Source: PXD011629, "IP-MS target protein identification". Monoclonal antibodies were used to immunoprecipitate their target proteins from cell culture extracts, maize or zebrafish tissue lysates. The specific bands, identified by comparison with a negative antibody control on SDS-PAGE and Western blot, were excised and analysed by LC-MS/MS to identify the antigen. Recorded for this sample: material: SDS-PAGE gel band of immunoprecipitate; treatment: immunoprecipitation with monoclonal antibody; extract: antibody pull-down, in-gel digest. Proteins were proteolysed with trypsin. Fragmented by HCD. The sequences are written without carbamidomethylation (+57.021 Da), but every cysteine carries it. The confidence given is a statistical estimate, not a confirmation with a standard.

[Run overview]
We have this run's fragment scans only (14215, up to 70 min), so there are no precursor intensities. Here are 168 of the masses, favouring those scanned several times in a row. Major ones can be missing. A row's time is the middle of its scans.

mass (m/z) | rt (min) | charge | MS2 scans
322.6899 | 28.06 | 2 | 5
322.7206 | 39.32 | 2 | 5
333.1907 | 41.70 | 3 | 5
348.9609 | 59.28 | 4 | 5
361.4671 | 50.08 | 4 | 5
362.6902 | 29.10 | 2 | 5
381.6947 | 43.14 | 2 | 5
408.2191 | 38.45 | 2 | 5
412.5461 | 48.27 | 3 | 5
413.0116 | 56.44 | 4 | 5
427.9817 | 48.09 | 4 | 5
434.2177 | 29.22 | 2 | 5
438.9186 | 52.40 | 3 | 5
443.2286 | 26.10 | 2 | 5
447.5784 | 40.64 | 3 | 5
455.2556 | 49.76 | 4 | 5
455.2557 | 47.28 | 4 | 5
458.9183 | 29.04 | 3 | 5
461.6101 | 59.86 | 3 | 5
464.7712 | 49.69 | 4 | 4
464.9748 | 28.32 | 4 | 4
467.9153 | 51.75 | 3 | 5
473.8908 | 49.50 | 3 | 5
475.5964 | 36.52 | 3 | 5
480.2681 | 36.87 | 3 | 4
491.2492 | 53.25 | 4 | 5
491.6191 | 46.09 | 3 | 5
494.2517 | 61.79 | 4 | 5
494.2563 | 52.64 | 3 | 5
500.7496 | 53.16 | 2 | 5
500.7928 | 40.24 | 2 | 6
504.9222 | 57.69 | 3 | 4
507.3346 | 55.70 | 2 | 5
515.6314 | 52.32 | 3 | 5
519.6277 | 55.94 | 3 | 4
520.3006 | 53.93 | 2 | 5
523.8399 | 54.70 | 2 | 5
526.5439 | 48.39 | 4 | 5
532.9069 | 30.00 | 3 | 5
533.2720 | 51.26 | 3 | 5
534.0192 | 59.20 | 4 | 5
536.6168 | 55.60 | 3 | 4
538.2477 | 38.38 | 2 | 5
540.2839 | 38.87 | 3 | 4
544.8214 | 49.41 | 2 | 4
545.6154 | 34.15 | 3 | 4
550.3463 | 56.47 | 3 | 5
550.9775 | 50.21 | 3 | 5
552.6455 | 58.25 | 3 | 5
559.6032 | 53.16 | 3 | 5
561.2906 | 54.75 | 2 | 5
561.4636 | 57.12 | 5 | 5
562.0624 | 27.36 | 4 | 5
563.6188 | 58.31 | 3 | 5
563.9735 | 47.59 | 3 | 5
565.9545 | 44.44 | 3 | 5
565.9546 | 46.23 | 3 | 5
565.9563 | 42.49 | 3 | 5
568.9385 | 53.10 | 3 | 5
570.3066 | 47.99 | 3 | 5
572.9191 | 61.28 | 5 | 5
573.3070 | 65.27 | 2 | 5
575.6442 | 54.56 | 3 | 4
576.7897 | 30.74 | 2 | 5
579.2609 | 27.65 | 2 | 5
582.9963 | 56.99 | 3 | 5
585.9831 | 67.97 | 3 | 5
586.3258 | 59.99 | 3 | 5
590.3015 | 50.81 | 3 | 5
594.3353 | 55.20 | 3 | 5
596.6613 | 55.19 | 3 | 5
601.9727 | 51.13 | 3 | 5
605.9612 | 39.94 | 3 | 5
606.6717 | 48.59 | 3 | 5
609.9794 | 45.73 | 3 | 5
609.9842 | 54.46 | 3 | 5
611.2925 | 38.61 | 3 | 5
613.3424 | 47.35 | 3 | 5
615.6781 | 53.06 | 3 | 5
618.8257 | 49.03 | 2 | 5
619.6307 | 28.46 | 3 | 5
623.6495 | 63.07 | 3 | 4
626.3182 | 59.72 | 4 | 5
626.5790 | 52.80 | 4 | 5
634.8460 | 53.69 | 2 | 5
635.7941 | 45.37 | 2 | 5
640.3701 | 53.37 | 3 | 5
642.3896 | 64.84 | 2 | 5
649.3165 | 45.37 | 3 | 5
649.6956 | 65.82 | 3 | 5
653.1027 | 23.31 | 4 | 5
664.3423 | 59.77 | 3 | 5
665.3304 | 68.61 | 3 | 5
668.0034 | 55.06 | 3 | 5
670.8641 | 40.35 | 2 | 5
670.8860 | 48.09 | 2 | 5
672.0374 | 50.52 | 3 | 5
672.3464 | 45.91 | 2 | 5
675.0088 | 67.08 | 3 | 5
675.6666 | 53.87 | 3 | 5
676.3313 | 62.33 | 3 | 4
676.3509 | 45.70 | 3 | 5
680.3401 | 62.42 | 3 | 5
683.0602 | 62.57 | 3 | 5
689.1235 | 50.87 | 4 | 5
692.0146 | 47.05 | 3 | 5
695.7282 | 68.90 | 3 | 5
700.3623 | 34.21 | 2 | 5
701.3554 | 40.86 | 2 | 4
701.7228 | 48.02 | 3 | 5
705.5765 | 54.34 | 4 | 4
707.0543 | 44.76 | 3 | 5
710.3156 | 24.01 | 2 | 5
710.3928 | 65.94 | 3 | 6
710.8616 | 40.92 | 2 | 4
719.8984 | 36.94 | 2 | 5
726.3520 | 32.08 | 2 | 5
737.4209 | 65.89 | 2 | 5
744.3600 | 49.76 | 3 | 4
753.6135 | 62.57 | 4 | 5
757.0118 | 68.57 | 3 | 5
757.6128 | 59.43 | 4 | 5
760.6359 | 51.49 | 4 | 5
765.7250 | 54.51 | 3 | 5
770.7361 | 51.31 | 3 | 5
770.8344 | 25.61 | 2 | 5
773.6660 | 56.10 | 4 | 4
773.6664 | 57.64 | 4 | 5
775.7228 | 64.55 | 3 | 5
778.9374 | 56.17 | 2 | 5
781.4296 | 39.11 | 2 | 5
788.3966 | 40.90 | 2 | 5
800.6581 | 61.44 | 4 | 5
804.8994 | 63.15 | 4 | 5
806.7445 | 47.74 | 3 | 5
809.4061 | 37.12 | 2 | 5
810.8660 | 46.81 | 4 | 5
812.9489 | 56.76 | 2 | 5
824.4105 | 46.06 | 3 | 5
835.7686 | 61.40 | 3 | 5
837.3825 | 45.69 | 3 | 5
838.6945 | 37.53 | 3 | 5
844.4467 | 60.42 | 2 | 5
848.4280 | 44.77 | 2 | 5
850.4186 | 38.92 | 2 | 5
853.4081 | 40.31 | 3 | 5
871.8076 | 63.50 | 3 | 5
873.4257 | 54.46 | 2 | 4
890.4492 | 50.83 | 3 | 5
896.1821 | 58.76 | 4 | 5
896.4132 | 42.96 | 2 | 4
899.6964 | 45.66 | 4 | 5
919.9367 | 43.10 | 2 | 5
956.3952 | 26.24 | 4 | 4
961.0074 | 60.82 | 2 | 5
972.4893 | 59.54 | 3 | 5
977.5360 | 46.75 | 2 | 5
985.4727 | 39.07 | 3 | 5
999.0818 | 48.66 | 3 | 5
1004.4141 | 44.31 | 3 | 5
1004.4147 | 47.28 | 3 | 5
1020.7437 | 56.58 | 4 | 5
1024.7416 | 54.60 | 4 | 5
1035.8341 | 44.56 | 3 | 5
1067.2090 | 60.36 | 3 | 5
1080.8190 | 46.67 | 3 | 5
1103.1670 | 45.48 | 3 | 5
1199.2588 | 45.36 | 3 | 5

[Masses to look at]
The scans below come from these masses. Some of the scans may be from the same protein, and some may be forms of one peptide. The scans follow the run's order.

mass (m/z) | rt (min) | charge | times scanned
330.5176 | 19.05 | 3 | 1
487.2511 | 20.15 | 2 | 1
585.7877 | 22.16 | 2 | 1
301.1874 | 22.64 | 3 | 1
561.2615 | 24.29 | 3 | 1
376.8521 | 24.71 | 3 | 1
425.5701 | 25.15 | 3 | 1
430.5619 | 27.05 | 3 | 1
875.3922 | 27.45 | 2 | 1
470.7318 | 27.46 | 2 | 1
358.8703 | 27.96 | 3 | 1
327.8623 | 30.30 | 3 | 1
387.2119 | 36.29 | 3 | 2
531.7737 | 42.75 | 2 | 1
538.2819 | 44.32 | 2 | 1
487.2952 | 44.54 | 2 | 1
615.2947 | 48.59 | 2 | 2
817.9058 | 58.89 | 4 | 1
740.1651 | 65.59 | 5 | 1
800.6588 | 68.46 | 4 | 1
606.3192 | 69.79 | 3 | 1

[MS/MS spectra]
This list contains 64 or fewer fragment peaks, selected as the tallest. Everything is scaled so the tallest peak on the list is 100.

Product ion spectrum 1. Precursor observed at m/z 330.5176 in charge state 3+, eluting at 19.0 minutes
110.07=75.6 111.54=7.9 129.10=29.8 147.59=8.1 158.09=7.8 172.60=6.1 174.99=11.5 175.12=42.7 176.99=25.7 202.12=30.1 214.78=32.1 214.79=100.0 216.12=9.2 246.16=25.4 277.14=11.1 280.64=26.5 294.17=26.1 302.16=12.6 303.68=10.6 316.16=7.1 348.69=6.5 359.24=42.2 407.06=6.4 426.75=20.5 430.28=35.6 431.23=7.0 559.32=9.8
Top candidate: HRHEALAR
Reliability: confident
Protein: DNA methyltransferase 1-associated protein 1 (DMAP1, Q9NPF5, Homo sapiens)
Peaks accounted for: 110.07 Imm-H; 147.59 b2++; 158.09 y1-NH3+; 175.12 y1+; 216.12 b3++; 246.16 y2+; 277.14 b2-NH3+; 280.64 b4++; 294.17 b2+; 316.16 b5++; 348.69 y6++; 359.24 y3+; 426.75 y7++; 430.28 y4+; 431.23 b3+; 559.32 y5+

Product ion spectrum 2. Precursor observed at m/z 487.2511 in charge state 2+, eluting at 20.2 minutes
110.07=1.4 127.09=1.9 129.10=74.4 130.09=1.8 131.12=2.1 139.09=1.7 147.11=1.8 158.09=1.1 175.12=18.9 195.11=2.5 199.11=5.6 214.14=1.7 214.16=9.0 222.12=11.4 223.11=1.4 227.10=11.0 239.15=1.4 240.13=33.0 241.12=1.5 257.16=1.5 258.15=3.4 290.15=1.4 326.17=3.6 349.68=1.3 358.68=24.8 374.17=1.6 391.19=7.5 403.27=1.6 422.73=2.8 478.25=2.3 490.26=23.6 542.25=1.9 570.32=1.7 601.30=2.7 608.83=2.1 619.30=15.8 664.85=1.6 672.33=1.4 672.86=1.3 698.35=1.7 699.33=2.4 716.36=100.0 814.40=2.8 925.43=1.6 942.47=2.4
Top candidate: EKPEVTDR
Reliability: fairly confident
Peaks accounted for: 158.09 y1-NH3+; 175.12 y1+; 199.11 int PE-CO; 227.10 int PE; 240.13 b2-H2O+; 241.12 b2-NH3+; 258.15 b2+; 290.15 y2+; 326.17 int PEV; 349.68 y6-H2O++; 358.68 y6++; 374.17 y3-NH3+; 391.19 y3+; 422.73 y7++; 478.25 p-H2O++; 490.26 y4+; 542.25 int PEVTD; 601.30 y5-H2O+; 619.30 y5+; 698.35 y6-H2O+; 699.33 y6-NH3+; 716.36 y6+

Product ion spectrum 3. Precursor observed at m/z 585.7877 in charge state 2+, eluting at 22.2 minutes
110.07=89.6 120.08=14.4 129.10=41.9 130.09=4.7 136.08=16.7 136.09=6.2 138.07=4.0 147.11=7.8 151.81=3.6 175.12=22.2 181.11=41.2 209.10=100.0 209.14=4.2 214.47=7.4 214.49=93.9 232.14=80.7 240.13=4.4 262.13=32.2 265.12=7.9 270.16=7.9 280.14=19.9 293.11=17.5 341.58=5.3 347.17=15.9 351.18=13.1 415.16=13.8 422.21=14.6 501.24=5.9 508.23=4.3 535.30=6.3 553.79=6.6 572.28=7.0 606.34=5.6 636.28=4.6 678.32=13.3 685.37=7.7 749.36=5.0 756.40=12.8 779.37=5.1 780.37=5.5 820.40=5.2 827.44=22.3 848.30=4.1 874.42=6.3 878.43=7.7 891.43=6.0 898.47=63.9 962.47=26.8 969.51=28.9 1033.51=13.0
Top candidate: HAAAALAAM[Oxidation]N[Deamidated]GR
Reliability: confident
Protein: Cytotoxic granule associated RNA binding protein TIA1 (TIA1, P31483, Homo sapiens)
Peaks accounted for: 110.07 Imm-H; 175.12 y1+; 181.11 a2+; 209.10 b2+; 232.14 y2+; 262.13 b3-H2O+; 280.14 b3+; 347.17 y3+; 351.18 b4+; 422.21 b5+; 501.24 y5-CH4SO+; 535.30 b6+; 553.79 p-CH4SO++; 572.28 y6-CH4SO+; 606.34 b7+; 636.28 y6+; 685.37 y7-CH4SO+; 749.36 y7+; 756.40 y8-CH4SO+; 820.40 y8+; 827.44 y9-CH4SO+; 874.42 y9-NH3+; 891.43 y9+; 898.47 y10-CH4SO+; 962.47 y10+; 969.51 y11-CH4SO+; 1033.51 y11+

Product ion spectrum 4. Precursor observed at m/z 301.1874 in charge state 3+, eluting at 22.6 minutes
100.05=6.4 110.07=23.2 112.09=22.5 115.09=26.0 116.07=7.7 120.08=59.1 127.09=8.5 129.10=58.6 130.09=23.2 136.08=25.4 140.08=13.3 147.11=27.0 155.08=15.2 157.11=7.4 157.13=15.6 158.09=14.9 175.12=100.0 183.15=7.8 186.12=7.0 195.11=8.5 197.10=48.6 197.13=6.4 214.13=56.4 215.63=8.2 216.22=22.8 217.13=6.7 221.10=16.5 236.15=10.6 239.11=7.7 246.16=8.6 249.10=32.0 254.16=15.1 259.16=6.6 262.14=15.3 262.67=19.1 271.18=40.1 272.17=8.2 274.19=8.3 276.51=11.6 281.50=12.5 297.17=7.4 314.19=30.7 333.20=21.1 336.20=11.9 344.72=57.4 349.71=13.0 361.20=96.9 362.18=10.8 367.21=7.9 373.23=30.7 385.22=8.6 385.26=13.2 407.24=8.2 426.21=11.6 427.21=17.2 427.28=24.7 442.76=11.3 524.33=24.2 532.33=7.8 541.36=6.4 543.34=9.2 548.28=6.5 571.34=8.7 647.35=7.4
Top candidate: GRFPIRR
Reliability: confident
Protein: Small ribosomal subunit protein mS25 (MRPS25, P82663, Homo sapiens)
Peaks accounted for: 112.09 Imm-R-NH3; 120.08 Imm-F; 157.11 y1-H2O+; 158.09 y1-NH3+; 175.12 y1+; 197.10 b2-NH3+; 214.13 b2+; 262.67 y4-NH3++; 271.18 y4++; 314.19 y2-NH3+; 333.20 a3+; 336.20 y5-NH3++; 344.72 y5++; 361.20 b3+; 427.28 y3-NH3+; 524.33 y4-NH3+; 541.36 y4+; 543.34 a5+; 571.34 b5+

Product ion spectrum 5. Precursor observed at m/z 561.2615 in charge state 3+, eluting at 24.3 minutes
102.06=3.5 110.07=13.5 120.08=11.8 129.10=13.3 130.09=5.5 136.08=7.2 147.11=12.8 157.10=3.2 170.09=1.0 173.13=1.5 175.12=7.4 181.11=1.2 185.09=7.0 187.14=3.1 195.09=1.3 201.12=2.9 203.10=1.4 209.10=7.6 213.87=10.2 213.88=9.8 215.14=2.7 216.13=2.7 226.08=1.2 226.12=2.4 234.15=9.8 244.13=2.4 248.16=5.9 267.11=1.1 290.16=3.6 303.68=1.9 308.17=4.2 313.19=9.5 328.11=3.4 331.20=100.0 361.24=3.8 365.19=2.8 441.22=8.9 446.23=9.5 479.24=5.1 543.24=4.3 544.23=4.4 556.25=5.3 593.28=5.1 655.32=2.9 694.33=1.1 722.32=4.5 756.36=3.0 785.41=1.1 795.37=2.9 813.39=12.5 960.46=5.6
Top candidate: HAVGNNEFGTVDHER
Reliability: confident
Protein: [Pyruvate dehydrogenase [acetyl-transferring]]-phosphatase 1, mitochondrial (PDP1, Q9P0J1, Homo sapiens)
Peaks accounted for: 102.06 Imm-E; 110.07 Imm-H; 120.08 Imm-F; 175.12 y1+; 181.11 a2+; 209.10 b2+; 290.16 b3-H2O+; 308.17 b3+; 365.19 b4+; 441.22 y3+; 479.24 b5+; 556.25 y4+; 593.28 b6+; 655.32 y5+; 694.33 a7+; 722.32 b7+; 756.36 y6+; 795.37 y7-H2O+; 813.39 y7+; 960.46 y8+

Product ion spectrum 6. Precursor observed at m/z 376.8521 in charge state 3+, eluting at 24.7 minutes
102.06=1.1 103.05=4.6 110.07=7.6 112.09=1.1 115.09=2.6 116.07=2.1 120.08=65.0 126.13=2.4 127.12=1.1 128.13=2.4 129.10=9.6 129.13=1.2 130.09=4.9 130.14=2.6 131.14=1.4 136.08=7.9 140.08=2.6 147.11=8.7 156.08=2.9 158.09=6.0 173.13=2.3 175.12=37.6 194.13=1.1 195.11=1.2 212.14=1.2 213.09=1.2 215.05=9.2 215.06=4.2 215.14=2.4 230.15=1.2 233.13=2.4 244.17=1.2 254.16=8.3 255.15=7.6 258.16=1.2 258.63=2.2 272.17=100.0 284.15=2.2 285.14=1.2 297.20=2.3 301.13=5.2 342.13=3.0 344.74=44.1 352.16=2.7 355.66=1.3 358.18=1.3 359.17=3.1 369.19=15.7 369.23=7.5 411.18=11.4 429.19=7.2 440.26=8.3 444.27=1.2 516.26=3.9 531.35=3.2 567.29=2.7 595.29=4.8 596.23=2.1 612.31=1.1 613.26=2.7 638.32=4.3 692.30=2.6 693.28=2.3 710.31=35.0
Top candidate: SAGLHEDFPR
Reliability: tentative
Protein: RING-type domain-containing protein (LOC100384168, A0A804NGJ3, Zea mays), if the peptide is right
Peaks accounted for: 102.06 Imm-E; 110.07 Imm-H; 112.09 Imm-R-NH3; 120.08 Imm-F; 158.09 y1-NH3+; 175.12 y1+; 254.16 y2-H2O+; 255.15 y2-NH3+; 258.63 y4-H2O++; 272.17 y2+; 355.66 b7++; 429.19 b8++; 516.26 y4-H2O+; 567.29 a6+; 595.29 b6+; 692.30 b7-H2O+; 710.31 b7+

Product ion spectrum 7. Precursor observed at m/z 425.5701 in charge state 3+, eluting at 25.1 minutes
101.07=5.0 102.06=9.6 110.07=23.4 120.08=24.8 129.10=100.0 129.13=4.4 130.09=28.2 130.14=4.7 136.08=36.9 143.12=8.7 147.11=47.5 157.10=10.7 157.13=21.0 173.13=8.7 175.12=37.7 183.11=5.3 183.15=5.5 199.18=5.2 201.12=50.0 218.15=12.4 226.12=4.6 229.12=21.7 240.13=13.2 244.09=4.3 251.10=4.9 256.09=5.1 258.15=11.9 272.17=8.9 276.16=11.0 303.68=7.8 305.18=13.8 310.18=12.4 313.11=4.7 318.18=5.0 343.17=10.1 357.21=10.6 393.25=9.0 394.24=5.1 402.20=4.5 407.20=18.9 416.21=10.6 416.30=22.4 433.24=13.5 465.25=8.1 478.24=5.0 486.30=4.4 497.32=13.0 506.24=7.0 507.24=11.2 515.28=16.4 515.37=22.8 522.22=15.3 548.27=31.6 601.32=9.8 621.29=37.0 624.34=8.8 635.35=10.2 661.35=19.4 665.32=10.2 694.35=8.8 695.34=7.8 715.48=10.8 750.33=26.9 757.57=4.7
Top candidate: LKDSAVLDQSAK
Reliability: confident
Protein: Rab11 family-interacting protein 5 (RAB11FIP5, Q9BXF6, Homo sapiens)
Peaks accounted for: 101.07 Imm-Q; 129.10 y1-H2O+; 130.09 y1-NH3+; 147.11 y1+; 201.12 y2-NH3+; 218.15 y2+; 258.15 b5++; 305.18 y3+; 357.21 b3+; 402.20 int KDSA; 416.21 y4-NH3+; 433.24 y4+; 515.28 b5+; 548.27 y5+; 661.35 y6+
Apparently also in the isolation window: VEVDMEK (2+, m/z 425.20): 229.12 b2+; 276.16 y2+; 407.20 y3+; 522.22 y4+; 621.29 y5+; 750.33 y6+

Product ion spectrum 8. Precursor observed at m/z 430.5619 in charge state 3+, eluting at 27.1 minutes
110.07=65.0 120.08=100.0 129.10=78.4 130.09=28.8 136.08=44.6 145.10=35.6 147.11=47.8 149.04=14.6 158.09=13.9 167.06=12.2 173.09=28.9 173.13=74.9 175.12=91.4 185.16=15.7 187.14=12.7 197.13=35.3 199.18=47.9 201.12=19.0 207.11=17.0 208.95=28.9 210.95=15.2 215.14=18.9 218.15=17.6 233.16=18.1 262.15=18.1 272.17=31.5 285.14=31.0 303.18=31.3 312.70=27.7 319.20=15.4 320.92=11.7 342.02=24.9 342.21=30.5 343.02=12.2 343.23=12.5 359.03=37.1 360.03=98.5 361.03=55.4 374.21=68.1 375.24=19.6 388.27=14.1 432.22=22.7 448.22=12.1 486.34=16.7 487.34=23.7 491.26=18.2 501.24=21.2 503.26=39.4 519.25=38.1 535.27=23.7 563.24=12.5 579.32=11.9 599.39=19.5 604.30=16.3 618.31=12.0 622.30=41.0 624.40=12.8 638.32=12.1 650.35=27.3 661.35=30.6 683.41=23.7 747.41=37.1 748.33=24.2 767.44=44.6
Top candidate: LITAADTTAEQR
Reliability: leaning
Other contenders: ITEAVATATEQR (doubtful)
More than one sequence is compatible with the scan.
Protein: DNA methyltransferase 1-associated protein 1 (DMAP1, Q9NPF5, Homo sapiens), if the peptide is right
Peaks accounted for (first sequence): 158.09 y1-NH3+; 175.12 y1+; 199.18 a2+; 303.18 y2+; 432.22 y3+; 503.26 y4+; 604.30 y5+

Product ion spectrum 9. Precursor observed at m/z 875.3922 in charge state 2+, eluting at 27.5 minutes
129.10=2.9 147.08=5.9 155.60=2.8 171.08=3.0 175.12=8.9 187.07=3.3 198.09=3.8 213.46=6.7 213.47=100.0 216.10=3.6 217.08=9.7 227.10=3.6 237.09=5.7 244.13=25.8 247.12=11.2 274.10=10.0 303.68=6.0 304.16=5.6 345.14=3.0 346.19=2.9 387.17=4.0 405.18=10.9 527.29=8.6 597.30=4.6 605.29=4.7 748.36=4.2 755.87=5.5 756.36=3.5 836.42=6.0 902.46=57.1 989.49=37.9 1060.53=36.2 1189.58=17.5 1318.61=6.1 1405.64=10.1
Top candidate: ASGESEEASPSLTAEER
Reliability: confident
Protein: Lysine-specific demethylase 6A (KDM6A, O15550, Homo sapiens)
Peaks accounted for: 175.12 y1+; 187.07 int GE; 198.09 b3-H2O+; 216.10 b3+; 217.08 int ES; 274.10 int SGE; 304.16 y2+; 345.14 b4+; 605.29 y5+; 902.46 y8+; 989.49 y9+; 1060.53 y10+; 1189.58 y11+; 1318.61 y12+; 1405.64 y13+

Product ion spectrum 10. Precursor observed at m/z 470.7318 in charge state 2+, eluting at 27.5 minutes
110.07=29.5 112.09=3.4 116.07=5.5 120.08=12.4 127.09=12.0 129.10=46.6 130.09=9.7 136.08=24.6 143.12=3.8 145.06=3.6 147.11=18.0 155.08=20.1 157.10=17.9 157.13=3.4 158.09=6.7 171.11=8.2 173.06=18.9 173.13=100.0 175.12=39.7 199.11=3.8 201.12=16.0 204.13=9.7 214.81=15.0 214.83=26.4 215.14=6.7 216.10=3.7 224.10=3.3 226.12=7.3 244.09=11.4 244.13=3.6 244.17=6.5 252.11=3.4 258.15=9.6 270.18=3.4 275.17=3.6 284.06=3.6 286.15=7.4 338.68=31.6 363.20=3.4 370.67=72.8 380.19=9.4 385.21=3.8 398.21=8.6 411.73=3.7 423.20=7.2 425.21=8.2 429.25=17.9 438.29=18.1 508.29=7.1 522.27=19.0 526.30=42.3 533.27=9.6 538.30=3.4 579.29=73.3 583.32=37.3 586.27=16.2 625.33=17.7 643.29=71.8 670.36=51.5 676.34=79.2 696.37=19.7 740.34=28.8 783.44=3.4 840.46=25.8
Top candidate: SLPGYM[Oxidation]TR
Reliability: confident
Protein: Isocitrate dehydrogenase [NAD] subunit beta, mitochondrial (IDH3B, O43837, Homo sapiens)
Peaks accounted for: 112.09 Imm-R-NH3; 136.08 Imm-Y; 158.09 y1-NH3+; 173.13 a2+; 175.12 y1+; 201.12 b2+; 270.18 a3+; 338.68 y6-CH4SO++; 370.67 y6++; 423.20 y3+; 522.27 y4-CH4SO+; 579.29 y5-CH4SO+; 586.27 y4+; 643.29 y5+; 676.34 y6-CH4SO+; 740.34 y6+
Apparently also in the isolation window: VGLSGPPGAGK (2+, m/z 470.27): 147.11 y1+; 157.10 b2+; 204.13 y2+; 275.17 y3+; 429.25 y5+; 526.30 y6+; 583.32 y7+; 670.36 y8+; 840.46 y10+

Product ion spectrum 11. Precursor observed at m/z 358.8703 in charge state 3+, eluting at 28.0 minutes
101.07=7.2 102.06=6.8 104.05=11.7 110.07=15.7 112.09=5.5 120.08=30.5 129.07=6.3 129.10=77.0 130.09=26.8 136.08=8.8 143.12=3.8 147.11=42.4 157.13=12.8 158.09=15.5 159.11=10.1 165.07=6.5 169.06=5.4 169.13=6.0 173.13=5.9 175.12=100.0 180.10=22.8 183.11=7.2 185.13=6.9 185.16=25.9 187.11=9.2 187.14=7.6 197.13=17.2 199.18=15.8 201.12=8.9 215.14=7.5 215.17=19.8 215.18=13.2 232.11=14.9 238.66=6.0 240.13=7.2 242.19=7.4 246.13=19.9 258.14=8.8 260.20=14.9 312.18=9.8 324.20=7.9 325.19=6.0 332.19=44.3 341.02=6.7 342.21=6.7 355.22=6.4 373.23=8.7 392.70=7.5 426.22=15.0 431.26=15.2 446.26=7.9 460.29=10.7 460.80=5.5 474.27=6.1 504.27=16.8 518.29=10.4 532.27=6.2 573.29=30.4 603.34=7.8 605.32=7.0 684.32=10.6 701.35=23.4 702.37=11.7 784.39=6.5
Top candidate: MKLPSSVGQK
Reliability: confident
Protein: DNA methyltransferase 1-associated protein 1 (DMAP1, Q9NPF5, Homo sapiens)
Peaks accounted for: 101.07 Imm-Q; 104.05 Imm-M; 129.10 y1-H2O+; 130.09 y1-NH3+; 147.11 y1+; 258.14 y2-NH3+; 332.19 y3+; 355.22 b3-H2O+; 373.23 b3+; 431.26 y4+; 518.29 y5+; 605.32 y6+; 702.37 y7+

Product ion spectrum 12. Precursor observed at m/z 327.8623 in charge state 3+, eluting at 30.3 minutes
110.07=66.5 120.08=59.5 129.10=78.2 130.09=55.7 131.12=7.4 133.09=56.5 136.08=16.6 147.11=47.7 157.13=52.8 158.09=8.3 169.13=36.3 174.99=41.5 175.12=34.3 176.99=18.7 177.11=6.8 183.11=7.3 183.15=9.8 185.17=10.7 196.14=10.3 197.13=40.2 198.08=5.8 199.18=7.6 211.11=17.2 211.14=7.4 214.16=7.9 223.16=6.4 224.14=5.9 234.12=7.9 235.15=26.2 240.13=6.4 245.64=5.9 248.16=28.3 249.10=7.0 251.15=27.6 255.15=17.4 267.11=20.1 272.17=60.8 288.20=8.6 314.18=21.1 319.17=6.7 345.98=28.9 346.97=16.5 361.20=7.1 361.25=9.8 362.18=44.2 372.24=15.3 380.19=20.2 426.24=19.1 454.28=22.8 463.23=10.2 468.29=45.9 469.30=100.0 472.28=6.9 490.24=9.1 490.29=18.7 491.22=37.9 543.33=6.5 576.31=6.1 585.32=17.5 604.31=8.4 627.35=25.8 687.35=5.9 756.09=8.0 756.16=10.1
Top candidate: LQLHELTK
Reliability: confident
Protein: Lysine-specific demethylase 6A (KDM6A, O15550, Homo sapiens) (or a close relative)
Peaks accounted for: 110.07 Imm-H; 129.10 y1-H2O+; 130.09 y1-NH3+; 147.11 y1+; 214.16 a2+; 224.14 b2-H2O+; 248.16 y2+; 314.18 y5++; 361.25 y3+; 362.18 int LHE-H2O; 380.19 int LHE; 426.24 y7-NH3++; 472.28 y4-H2O+; 490.29 y4+; 604.31 b5-NH3+; 627.35 y5+

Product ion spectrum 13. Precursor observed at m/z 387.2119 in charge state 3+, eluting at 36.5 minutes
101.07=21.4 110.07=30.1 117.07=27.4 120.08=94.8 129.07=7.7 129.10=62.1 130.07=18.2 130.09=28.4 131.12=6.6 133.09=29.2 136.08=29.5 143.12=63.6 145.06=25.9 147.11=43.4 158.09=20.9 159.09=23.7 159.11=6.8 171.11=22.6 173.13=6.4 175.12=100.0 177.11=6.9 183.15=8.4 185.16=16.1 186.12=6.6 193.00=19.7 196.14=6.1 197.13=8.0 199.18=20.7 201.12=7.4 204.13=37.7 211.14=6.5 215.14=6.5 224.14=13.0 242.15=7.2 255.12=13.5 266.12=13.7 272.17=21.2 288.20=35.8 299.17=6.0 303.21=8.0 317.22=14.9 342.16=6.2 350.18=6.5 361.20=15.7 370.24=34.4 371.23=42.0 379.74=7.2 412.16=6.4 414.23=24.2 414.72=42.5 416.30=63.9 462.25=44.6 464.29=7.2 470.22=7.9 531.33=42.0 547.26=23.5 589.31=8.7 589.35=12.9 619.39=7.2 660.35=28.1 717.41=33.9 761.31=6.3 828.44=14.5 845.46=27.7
Top candidate: GSGIQWDLRK
Reliability: confident
Protein: NADH dehydrogenase [ubiquinone] iron-sulfur protein 2, mitochondrial (NDUFS2, O75306, Homo sapiens)
Peaks accounted for: 101.07 Imm-Q; 117.07 a2+; 129.10 y1-H2O+; 130.09 y1-NH3+; 145.06 b2+; 147.11 y1+; 159.09 Imm-W; 299.17 int GIQ; 303.21 y2+; 414.23 y6-H2O++; 414.72 y6-NH3++; 416.30 y3+; 531.33 y4+; 717.41 y5+; 828.44 y6-NH3+; 845.46 y6+

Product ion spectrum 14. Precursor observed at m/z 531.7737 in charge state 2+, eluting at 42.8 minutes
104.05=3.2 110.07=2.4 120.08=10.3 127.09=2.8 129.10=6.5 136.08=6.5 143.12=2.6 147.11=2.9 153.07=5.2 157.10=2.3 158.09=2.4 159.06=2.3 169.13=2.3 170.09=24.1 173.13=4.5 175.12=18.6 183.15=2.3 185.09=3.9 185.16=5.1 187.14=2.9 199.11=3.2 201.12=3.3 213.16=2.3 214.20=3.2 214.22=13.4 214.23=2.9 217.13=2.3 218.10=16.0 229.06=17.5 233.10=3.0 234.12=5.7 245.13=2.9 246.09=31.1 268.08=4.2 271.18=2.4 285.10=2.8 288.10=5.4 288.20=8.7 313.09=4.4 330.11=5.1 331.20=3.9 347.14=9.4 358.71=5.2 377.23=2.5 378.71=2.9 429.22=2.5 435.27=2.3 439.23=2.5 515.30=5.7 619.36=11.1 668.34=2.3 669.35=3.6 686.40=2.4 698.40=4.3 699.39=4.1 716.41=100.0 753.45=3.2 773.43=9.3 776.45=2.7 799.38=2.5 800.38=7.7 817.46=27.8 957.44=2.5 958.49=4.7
Top candidate: NMTPSPFLR
Reliability: confident
Protein: Small ribosomal subunit protein mS25 (MRPS25, P82663, Homo sapiens)
Peaks accounted for: 104.05 Imm-M; 120.08 Imm-F; 157.10 int PS-CO; 158.09 y1-NH3+; 175.12 y1+; 185.09 int PS; 199.11 int TP; 217.13 int PF-CO; 218.10 a2+; 229.06 b2-NH3+; 233.10 int MT; 245.13 int PF; 246.09 b2+; 271.18 y2-NH3+; 288.20 y2+; 330.11 b3-NH3+; 347.14 b3+; 358.71 y6++; 429.22 int PSPF; 435.27 y3+; 515.30 y4-NH3+; 619.36 y5+; 698.40 y6-H2O+; 699.39 y6-NH3+; 716.41 y6+; 817.46 y7+

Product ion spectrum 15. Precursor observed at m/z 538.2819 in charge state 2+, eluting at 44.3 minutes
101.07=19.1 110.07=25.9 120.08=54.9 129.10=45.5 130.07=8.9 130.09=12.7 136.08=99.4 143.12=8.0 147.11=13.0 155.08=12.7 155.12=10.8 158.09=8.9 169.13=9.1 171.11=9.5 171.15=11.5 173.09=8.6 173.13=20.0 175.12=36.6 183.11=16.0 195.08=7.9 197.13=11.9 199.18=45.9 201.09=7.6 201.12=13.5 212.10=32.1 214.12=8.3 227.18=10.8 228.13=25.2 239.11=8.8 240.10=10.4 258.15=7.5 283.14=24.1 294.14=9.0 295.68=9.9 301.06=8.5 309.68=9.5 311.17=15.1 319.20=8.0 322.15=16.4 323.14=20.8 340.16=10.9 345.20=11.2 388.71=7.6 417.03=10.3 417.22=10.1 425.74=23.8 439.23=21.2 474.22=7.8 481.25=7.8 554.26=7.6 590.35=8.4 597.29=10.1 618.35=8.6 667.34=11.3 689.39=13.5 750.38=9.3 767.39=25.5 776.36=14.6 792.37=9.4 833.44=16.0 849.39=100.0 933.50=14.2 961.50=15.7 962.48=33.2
Top candidate: ILGSYYGFR
Reliability: confident
Protein: Mitochondrial coenzyme A transporter SLC25A42 (SLC25A42, Q86VD7, Homo sapiens)
Peaks accounted for: 120.08 Imm-F; 136.08 Imm-Y; 158.09 y1-NH3+; 175.12 y1+; 199.18 a2+; 227.18 b2+; 258.15 int LGS; 792.37 y6+; 849.39 y7+; 962.48 y8+

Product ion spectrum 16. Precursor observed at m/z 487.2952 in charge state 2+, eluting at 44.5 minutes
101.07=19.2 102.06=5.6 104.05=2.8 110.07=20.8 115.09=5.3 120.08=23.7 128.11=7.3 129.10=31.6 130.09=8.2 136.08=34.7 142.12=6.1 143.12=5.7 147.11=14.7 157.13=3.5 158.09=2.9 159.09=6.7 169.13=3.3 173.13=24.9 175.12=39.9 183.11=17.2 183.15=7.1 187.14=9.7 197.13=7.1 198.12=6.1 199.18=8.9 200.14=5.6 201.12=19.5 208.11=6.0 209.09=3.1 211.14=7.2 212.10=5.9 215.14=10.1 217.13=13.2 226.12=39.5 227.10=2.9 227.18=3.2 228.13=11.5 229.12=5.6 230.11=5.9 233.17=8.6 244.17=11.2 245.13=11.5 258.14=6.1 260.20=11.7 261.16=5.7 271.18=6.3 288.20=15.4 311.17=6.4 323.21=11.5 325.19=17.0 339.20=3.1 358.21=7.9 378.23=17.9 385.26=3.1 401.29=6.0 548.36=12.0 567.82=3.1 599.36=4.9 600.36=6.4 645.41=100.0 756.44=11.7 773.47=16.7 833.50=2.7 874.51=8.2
Top candidate: VTQPFILR
Reliability: confident
Protein: E1A-binding protein p400 (EP400, Q96L91, Homo sapiens)
Peaks accounted for: 101.07 Imm-Q; 120.08 Imm-F; 158.09 y1-NH3+; 173.13 a2+; 175.12 y1+; 183.11 b2-H2O+; 198.12 int QP-CO; 199.18 int IL-CO; 201.12 b2+; 212.10 int TQ-H2O; 217.13 int PF-CO; 226.12 int QP; 227.18 int IL; 230.11 int TQ; 233.17 int FI-CO; 245.13 int PF; 261.16 int FI; 271.18 y2-NH3+; 288.20 y2+; 311.17 b3-H2O+; 323.21 y5++; 358.21 int PFI; 401.29 y3+; 548.36 y4+; 645.41 y5+; 756.44 y6-NH3+; 773.47 y6+; 874.51 y7+

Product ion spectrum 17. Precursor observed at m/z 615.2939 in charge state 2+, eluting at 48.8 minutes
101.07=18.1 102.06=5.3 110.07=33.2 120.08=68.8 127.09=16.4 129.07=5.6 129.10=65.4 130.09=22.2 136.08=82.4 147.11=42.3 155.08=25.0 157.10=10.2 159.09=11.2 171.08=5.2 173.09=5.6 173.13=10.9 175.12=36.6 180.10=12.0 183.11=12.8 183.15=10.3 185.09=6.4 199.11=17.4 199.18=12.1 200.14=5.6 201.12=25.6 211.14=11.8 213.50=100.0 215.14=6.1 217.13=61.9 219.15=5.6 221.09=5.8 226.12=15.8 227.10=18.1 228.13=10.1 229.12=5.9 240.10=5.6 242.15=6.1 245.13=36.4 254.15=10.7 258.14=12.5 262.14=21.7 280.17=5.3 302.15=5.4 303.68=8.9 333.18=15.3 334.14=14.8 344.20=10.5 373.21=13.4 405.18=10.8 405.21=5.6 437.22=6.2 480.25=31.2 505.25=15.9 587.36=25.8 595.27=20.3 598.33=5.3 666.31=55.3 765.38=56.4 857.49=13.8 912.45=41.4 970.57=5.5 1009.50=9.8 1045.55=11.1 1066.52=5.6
Top candidate: YGPFVADFADK
Reliability: confident
Protein: ATP synthase peripheral stalk subunit b, mitochondrial (ATP5PB, P24539, Homo sapiens)
Peaks accounted for: 120.08 Imm-F; 129.10 y1-H2O+; 130.09 y1-NH3+; 136.08 Imm-Y; 147.11 y1+; 221.09 b2+; 262.14 y2+; 302.15 int GPF; 333.18 y3+; 334.14 int ADF; 344.20 int PFV; 405.18 int ADFA; 480.25 y4+; 505.25 y9++; 595.27 y5+; 666.31 y6+; 765.38 y7+; 912.45 y8+; 1009.50 y9+; 1066.52 y10+

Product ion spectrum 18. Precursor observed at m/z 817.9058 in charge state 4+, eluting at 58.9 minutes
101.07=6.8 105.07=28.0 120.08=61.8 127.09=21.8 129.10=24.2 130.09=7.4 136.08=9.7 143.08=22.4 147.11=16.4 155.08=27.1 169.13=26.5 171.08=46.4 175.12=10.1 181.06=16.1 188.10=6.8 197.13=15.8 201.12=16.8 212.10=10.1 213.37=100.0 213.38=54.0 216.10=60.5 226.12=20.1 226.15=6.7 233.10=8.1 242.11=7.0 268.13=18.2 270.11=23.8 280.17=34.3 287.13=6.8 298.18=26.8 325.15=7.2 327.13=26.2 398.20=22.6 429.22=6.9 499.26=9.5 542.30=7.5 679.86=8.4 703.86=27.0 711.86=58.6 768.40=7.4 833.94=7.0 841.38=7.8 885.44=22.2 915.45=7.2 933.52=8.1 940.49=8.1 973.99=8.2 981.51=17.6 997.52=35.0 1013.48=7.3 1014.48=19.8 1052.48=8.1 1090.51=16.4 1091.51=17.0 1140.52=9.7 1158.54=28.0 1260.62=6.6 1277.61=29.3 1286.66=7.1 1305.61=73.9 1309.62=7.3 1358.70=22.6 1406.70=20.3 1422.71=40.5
Top candidate: SQAEDVRVEGSFPVTMLPGDGVGPELM[Oxidation]HAVK
Reliability: fairly confident
Protein: Isocitrate dehydrogenase [NAD] subunit beta, mitochondrial (IDH3B, O43837, Homo sapiens)
Peaks accounted for: 101.07 Imm-Q; 120.08 Imm-F; 129.10 y1-H2O+; 130.09 y1-NH3+; 147.11 y1+; 188.10 a2+; 216.10 b2+; 270.11 b3-NH3+; 280.17 int PVT-H2O; 287.13 b3+; 298.18 int PVT; 327.13 int PGDG; 429.22 int PVTM; 499.26 y9++; 542.30 int PVTML; 679.86 y14-CH4SO++; 711.86 y14++; 768.40 y15++; 885.44 b8+; 933.52 y9-CH4SO+; 940.49 y8+; 973.99 y19-NH3++; 997.52 y9+; 1014.48 b9+; 1140.52 b11-H2O+; 1158.54 b11+; 1277.61 a12+; 1305.61 b12+; 1358.70 y14-CH4SO+; 1422.71 y14+

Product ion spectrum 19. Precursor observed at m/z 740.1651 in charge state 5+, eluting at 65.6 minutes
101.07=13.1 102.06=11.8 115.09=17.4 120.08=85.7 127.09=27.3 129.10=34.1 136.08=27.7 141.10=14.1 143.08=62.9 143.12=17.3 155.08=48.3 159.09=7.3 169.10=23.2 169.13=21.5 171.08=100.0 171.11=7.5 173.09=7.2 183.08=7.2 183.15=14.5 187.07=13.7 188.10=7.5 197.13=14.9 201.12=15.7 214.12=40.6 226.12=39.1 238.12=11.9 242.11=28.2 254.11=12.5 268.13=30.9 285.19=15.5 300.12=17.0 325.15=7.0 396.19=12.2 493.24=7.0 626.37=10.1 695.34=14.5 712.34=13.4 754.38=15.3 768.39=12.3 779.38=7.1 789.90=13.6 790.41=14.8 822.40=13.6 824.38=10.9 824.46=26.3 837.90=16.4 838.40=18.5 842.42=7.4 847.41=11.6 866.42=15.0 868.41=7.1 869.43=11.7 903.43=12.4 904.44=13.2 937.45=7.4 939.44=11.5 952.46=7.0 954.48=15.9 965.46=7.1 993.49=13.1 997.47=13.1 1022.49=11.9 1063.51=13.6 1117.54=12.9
Top candidate: AAAVPVEFQEHHLSEVQNMASEEKLEQVLSSMK selected as M+1
Reliability: doubtful
Other contenders: AAAVPVEFQEHHLSEVQN[Deamidated]MASEEKLEQVLSSMK (doubtful); AAAVPVEFQEHHLSEVQ[Deamidated]NMASEEKLEQVLSSMK (doubtful); AAAVPVEFQ[Deamidated]EHHLSEVQNMASEEKLEQVLSSMK (doubtful)
Protein: Isocitrate dehydrogenase [NAD] subunit beta, mitochondrial (IDH3B, O43837, Homo sapiens), if the peptide is right
Peaks accounted for (first sequence): 101.07 Imm-Q; 102.06 Imm-E; 115.09 a2+; 120.08 Imm-F; 129.10 y1-H2O+; 143.08 b2+; 214.12 b3+; 754.38 y13++; 789.90 y14++; 790.41 y14++ iso1; 903.43 y16-H2O++; 904.44 y8-NH3+

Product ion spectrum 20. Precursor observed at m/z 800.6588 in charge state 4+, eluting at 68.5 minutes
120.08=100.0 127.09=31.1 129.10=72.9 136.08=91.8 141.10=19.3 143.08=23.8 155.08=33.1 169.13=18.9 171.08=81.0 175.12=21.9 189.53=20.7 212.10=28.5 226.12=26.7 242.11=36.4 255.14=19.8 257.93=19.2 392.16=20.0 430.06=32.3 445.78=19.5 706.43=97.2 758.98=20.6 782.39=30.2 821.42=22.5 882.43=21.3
Top candidate: no reliable match

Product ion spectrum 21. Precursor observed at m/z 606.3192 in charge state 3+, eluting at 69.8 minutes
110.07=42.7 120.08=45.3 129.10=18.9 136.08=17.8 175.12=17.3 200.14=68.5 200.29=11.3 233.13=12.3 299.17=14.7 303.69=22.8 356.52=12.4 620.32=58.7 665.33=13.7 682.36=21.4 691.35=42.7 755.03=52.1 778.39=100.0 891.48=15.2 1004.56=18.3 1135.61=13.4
Top candidate: NIANPTAMLLSASNMLR
Reliability: confident
Protein: Isocitrate dehydrogenase [NAD] subunit beta, mitochondrial (IDH3B, O43837, Homo sapiens)
Peaks accounted for: 175.12 y1+; 200.14 a2+; 299.17 b3+; 620.32 y5+; 665.33 b7-NH3+; 682.36 b7+; 691.35 y6+; 778.39 y7+; 891.48 y8+; 1004.56 y9+; 1135.61 y10+

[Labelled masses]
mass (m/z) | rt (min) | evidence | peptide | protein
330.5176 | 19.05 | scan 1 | HRHEALAR | DMAP1
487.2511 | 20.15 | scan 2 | EKPEVTDR | -
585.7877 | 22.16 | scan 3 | HAAAALAAM[Oxidation]N[Deamidated]GR | TIA1
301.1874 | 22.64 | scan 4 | GRFPIRR | MRPS25
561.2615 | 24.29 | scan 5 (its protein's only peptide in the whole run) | HAVGNNEFGTVDHER | PDP1 (rests on one peptide)
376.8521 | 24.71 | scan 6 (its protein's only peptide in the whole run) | SAGLHEDFPR (only a guess) | RING-type domain-containing protein (A0A804NGJ3), if the peptide is right (rests on one peptide)
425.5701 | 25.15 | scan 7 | LKDSAVLDQSAK | RAB11FIP5
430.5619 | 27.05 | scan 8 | LITAADTTAEQR (uncertain) | DMAP1, if the peptide is right
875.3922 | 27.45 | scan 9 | ASGESEEASPSLTAEER | KDM6A
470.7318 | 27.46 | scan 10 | SLPGYM[Oxidation]TR | IDH3B
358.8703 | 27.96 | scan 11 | MKLPSSVGQK | DMAP1
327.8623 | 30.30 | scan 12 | LQLHELTK | KDM6A (or a close relative)
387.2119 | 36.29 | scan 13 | GSGIQWDLRK | NDUFS2
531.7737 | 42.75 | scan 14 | NMTPSPFLR | MRPS25
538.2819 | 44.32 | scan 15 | ILGSYYGFR | SLC25A42
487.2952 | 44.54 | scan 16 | VTQPFILR | EP400
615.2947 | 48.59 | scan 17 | YGPFVADFADK | ATP5PB
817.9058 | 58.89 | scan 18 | SQAEDVRVEGSFPVTMLPGDGVGPELM[Oxidation]HAVK | IDH3B
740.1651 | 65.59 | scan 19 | AAAVPVEFQEHHLSEVQNMASEEKLEQVLSSMK selected as M+1 (only a guess) | IDH3B, if the peptide is right
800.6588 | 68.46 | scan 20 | unknown | -
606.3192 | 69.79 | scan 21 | NIANPTAMLLSASNMLR | IDH3B

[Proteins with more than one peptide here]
- Scans 1 and 11: 2 peptides of DNA methyltransferase 1-associated protein 1 (DMAP1, Q9NPF5, Homo sapiens). These scans cover residues 327-336 and 393-400 of its 467 residues. Scan 8 may belong here too.
- Scans 4 and 14: 2 peptides of Small ribosomal subunit protein mS25 (MRPS25, P82663, Homo sapiens). These scans cover residues 5-11 and 69-77 of its 173 residues.
- Scans 9 and 12: 2 peptides of Lysine-specific demethylase 6A (KDM6A, O15550, Homo sapiens). These scans cover residues 30-46 and 1098-1105 of its 1401 residues. 1 of the peptides could also come from a close relative.
- Scans 10, 18 and 21: 3 peptides of Isocitrate dehydrogenase [NAD] subunit beta, mitochondrial (IDH3B, O43837, Homo sapiens). These scans cover residues 38-68, 147-154 and 318-334 of its 385 residues. Scan 19 may belong here too.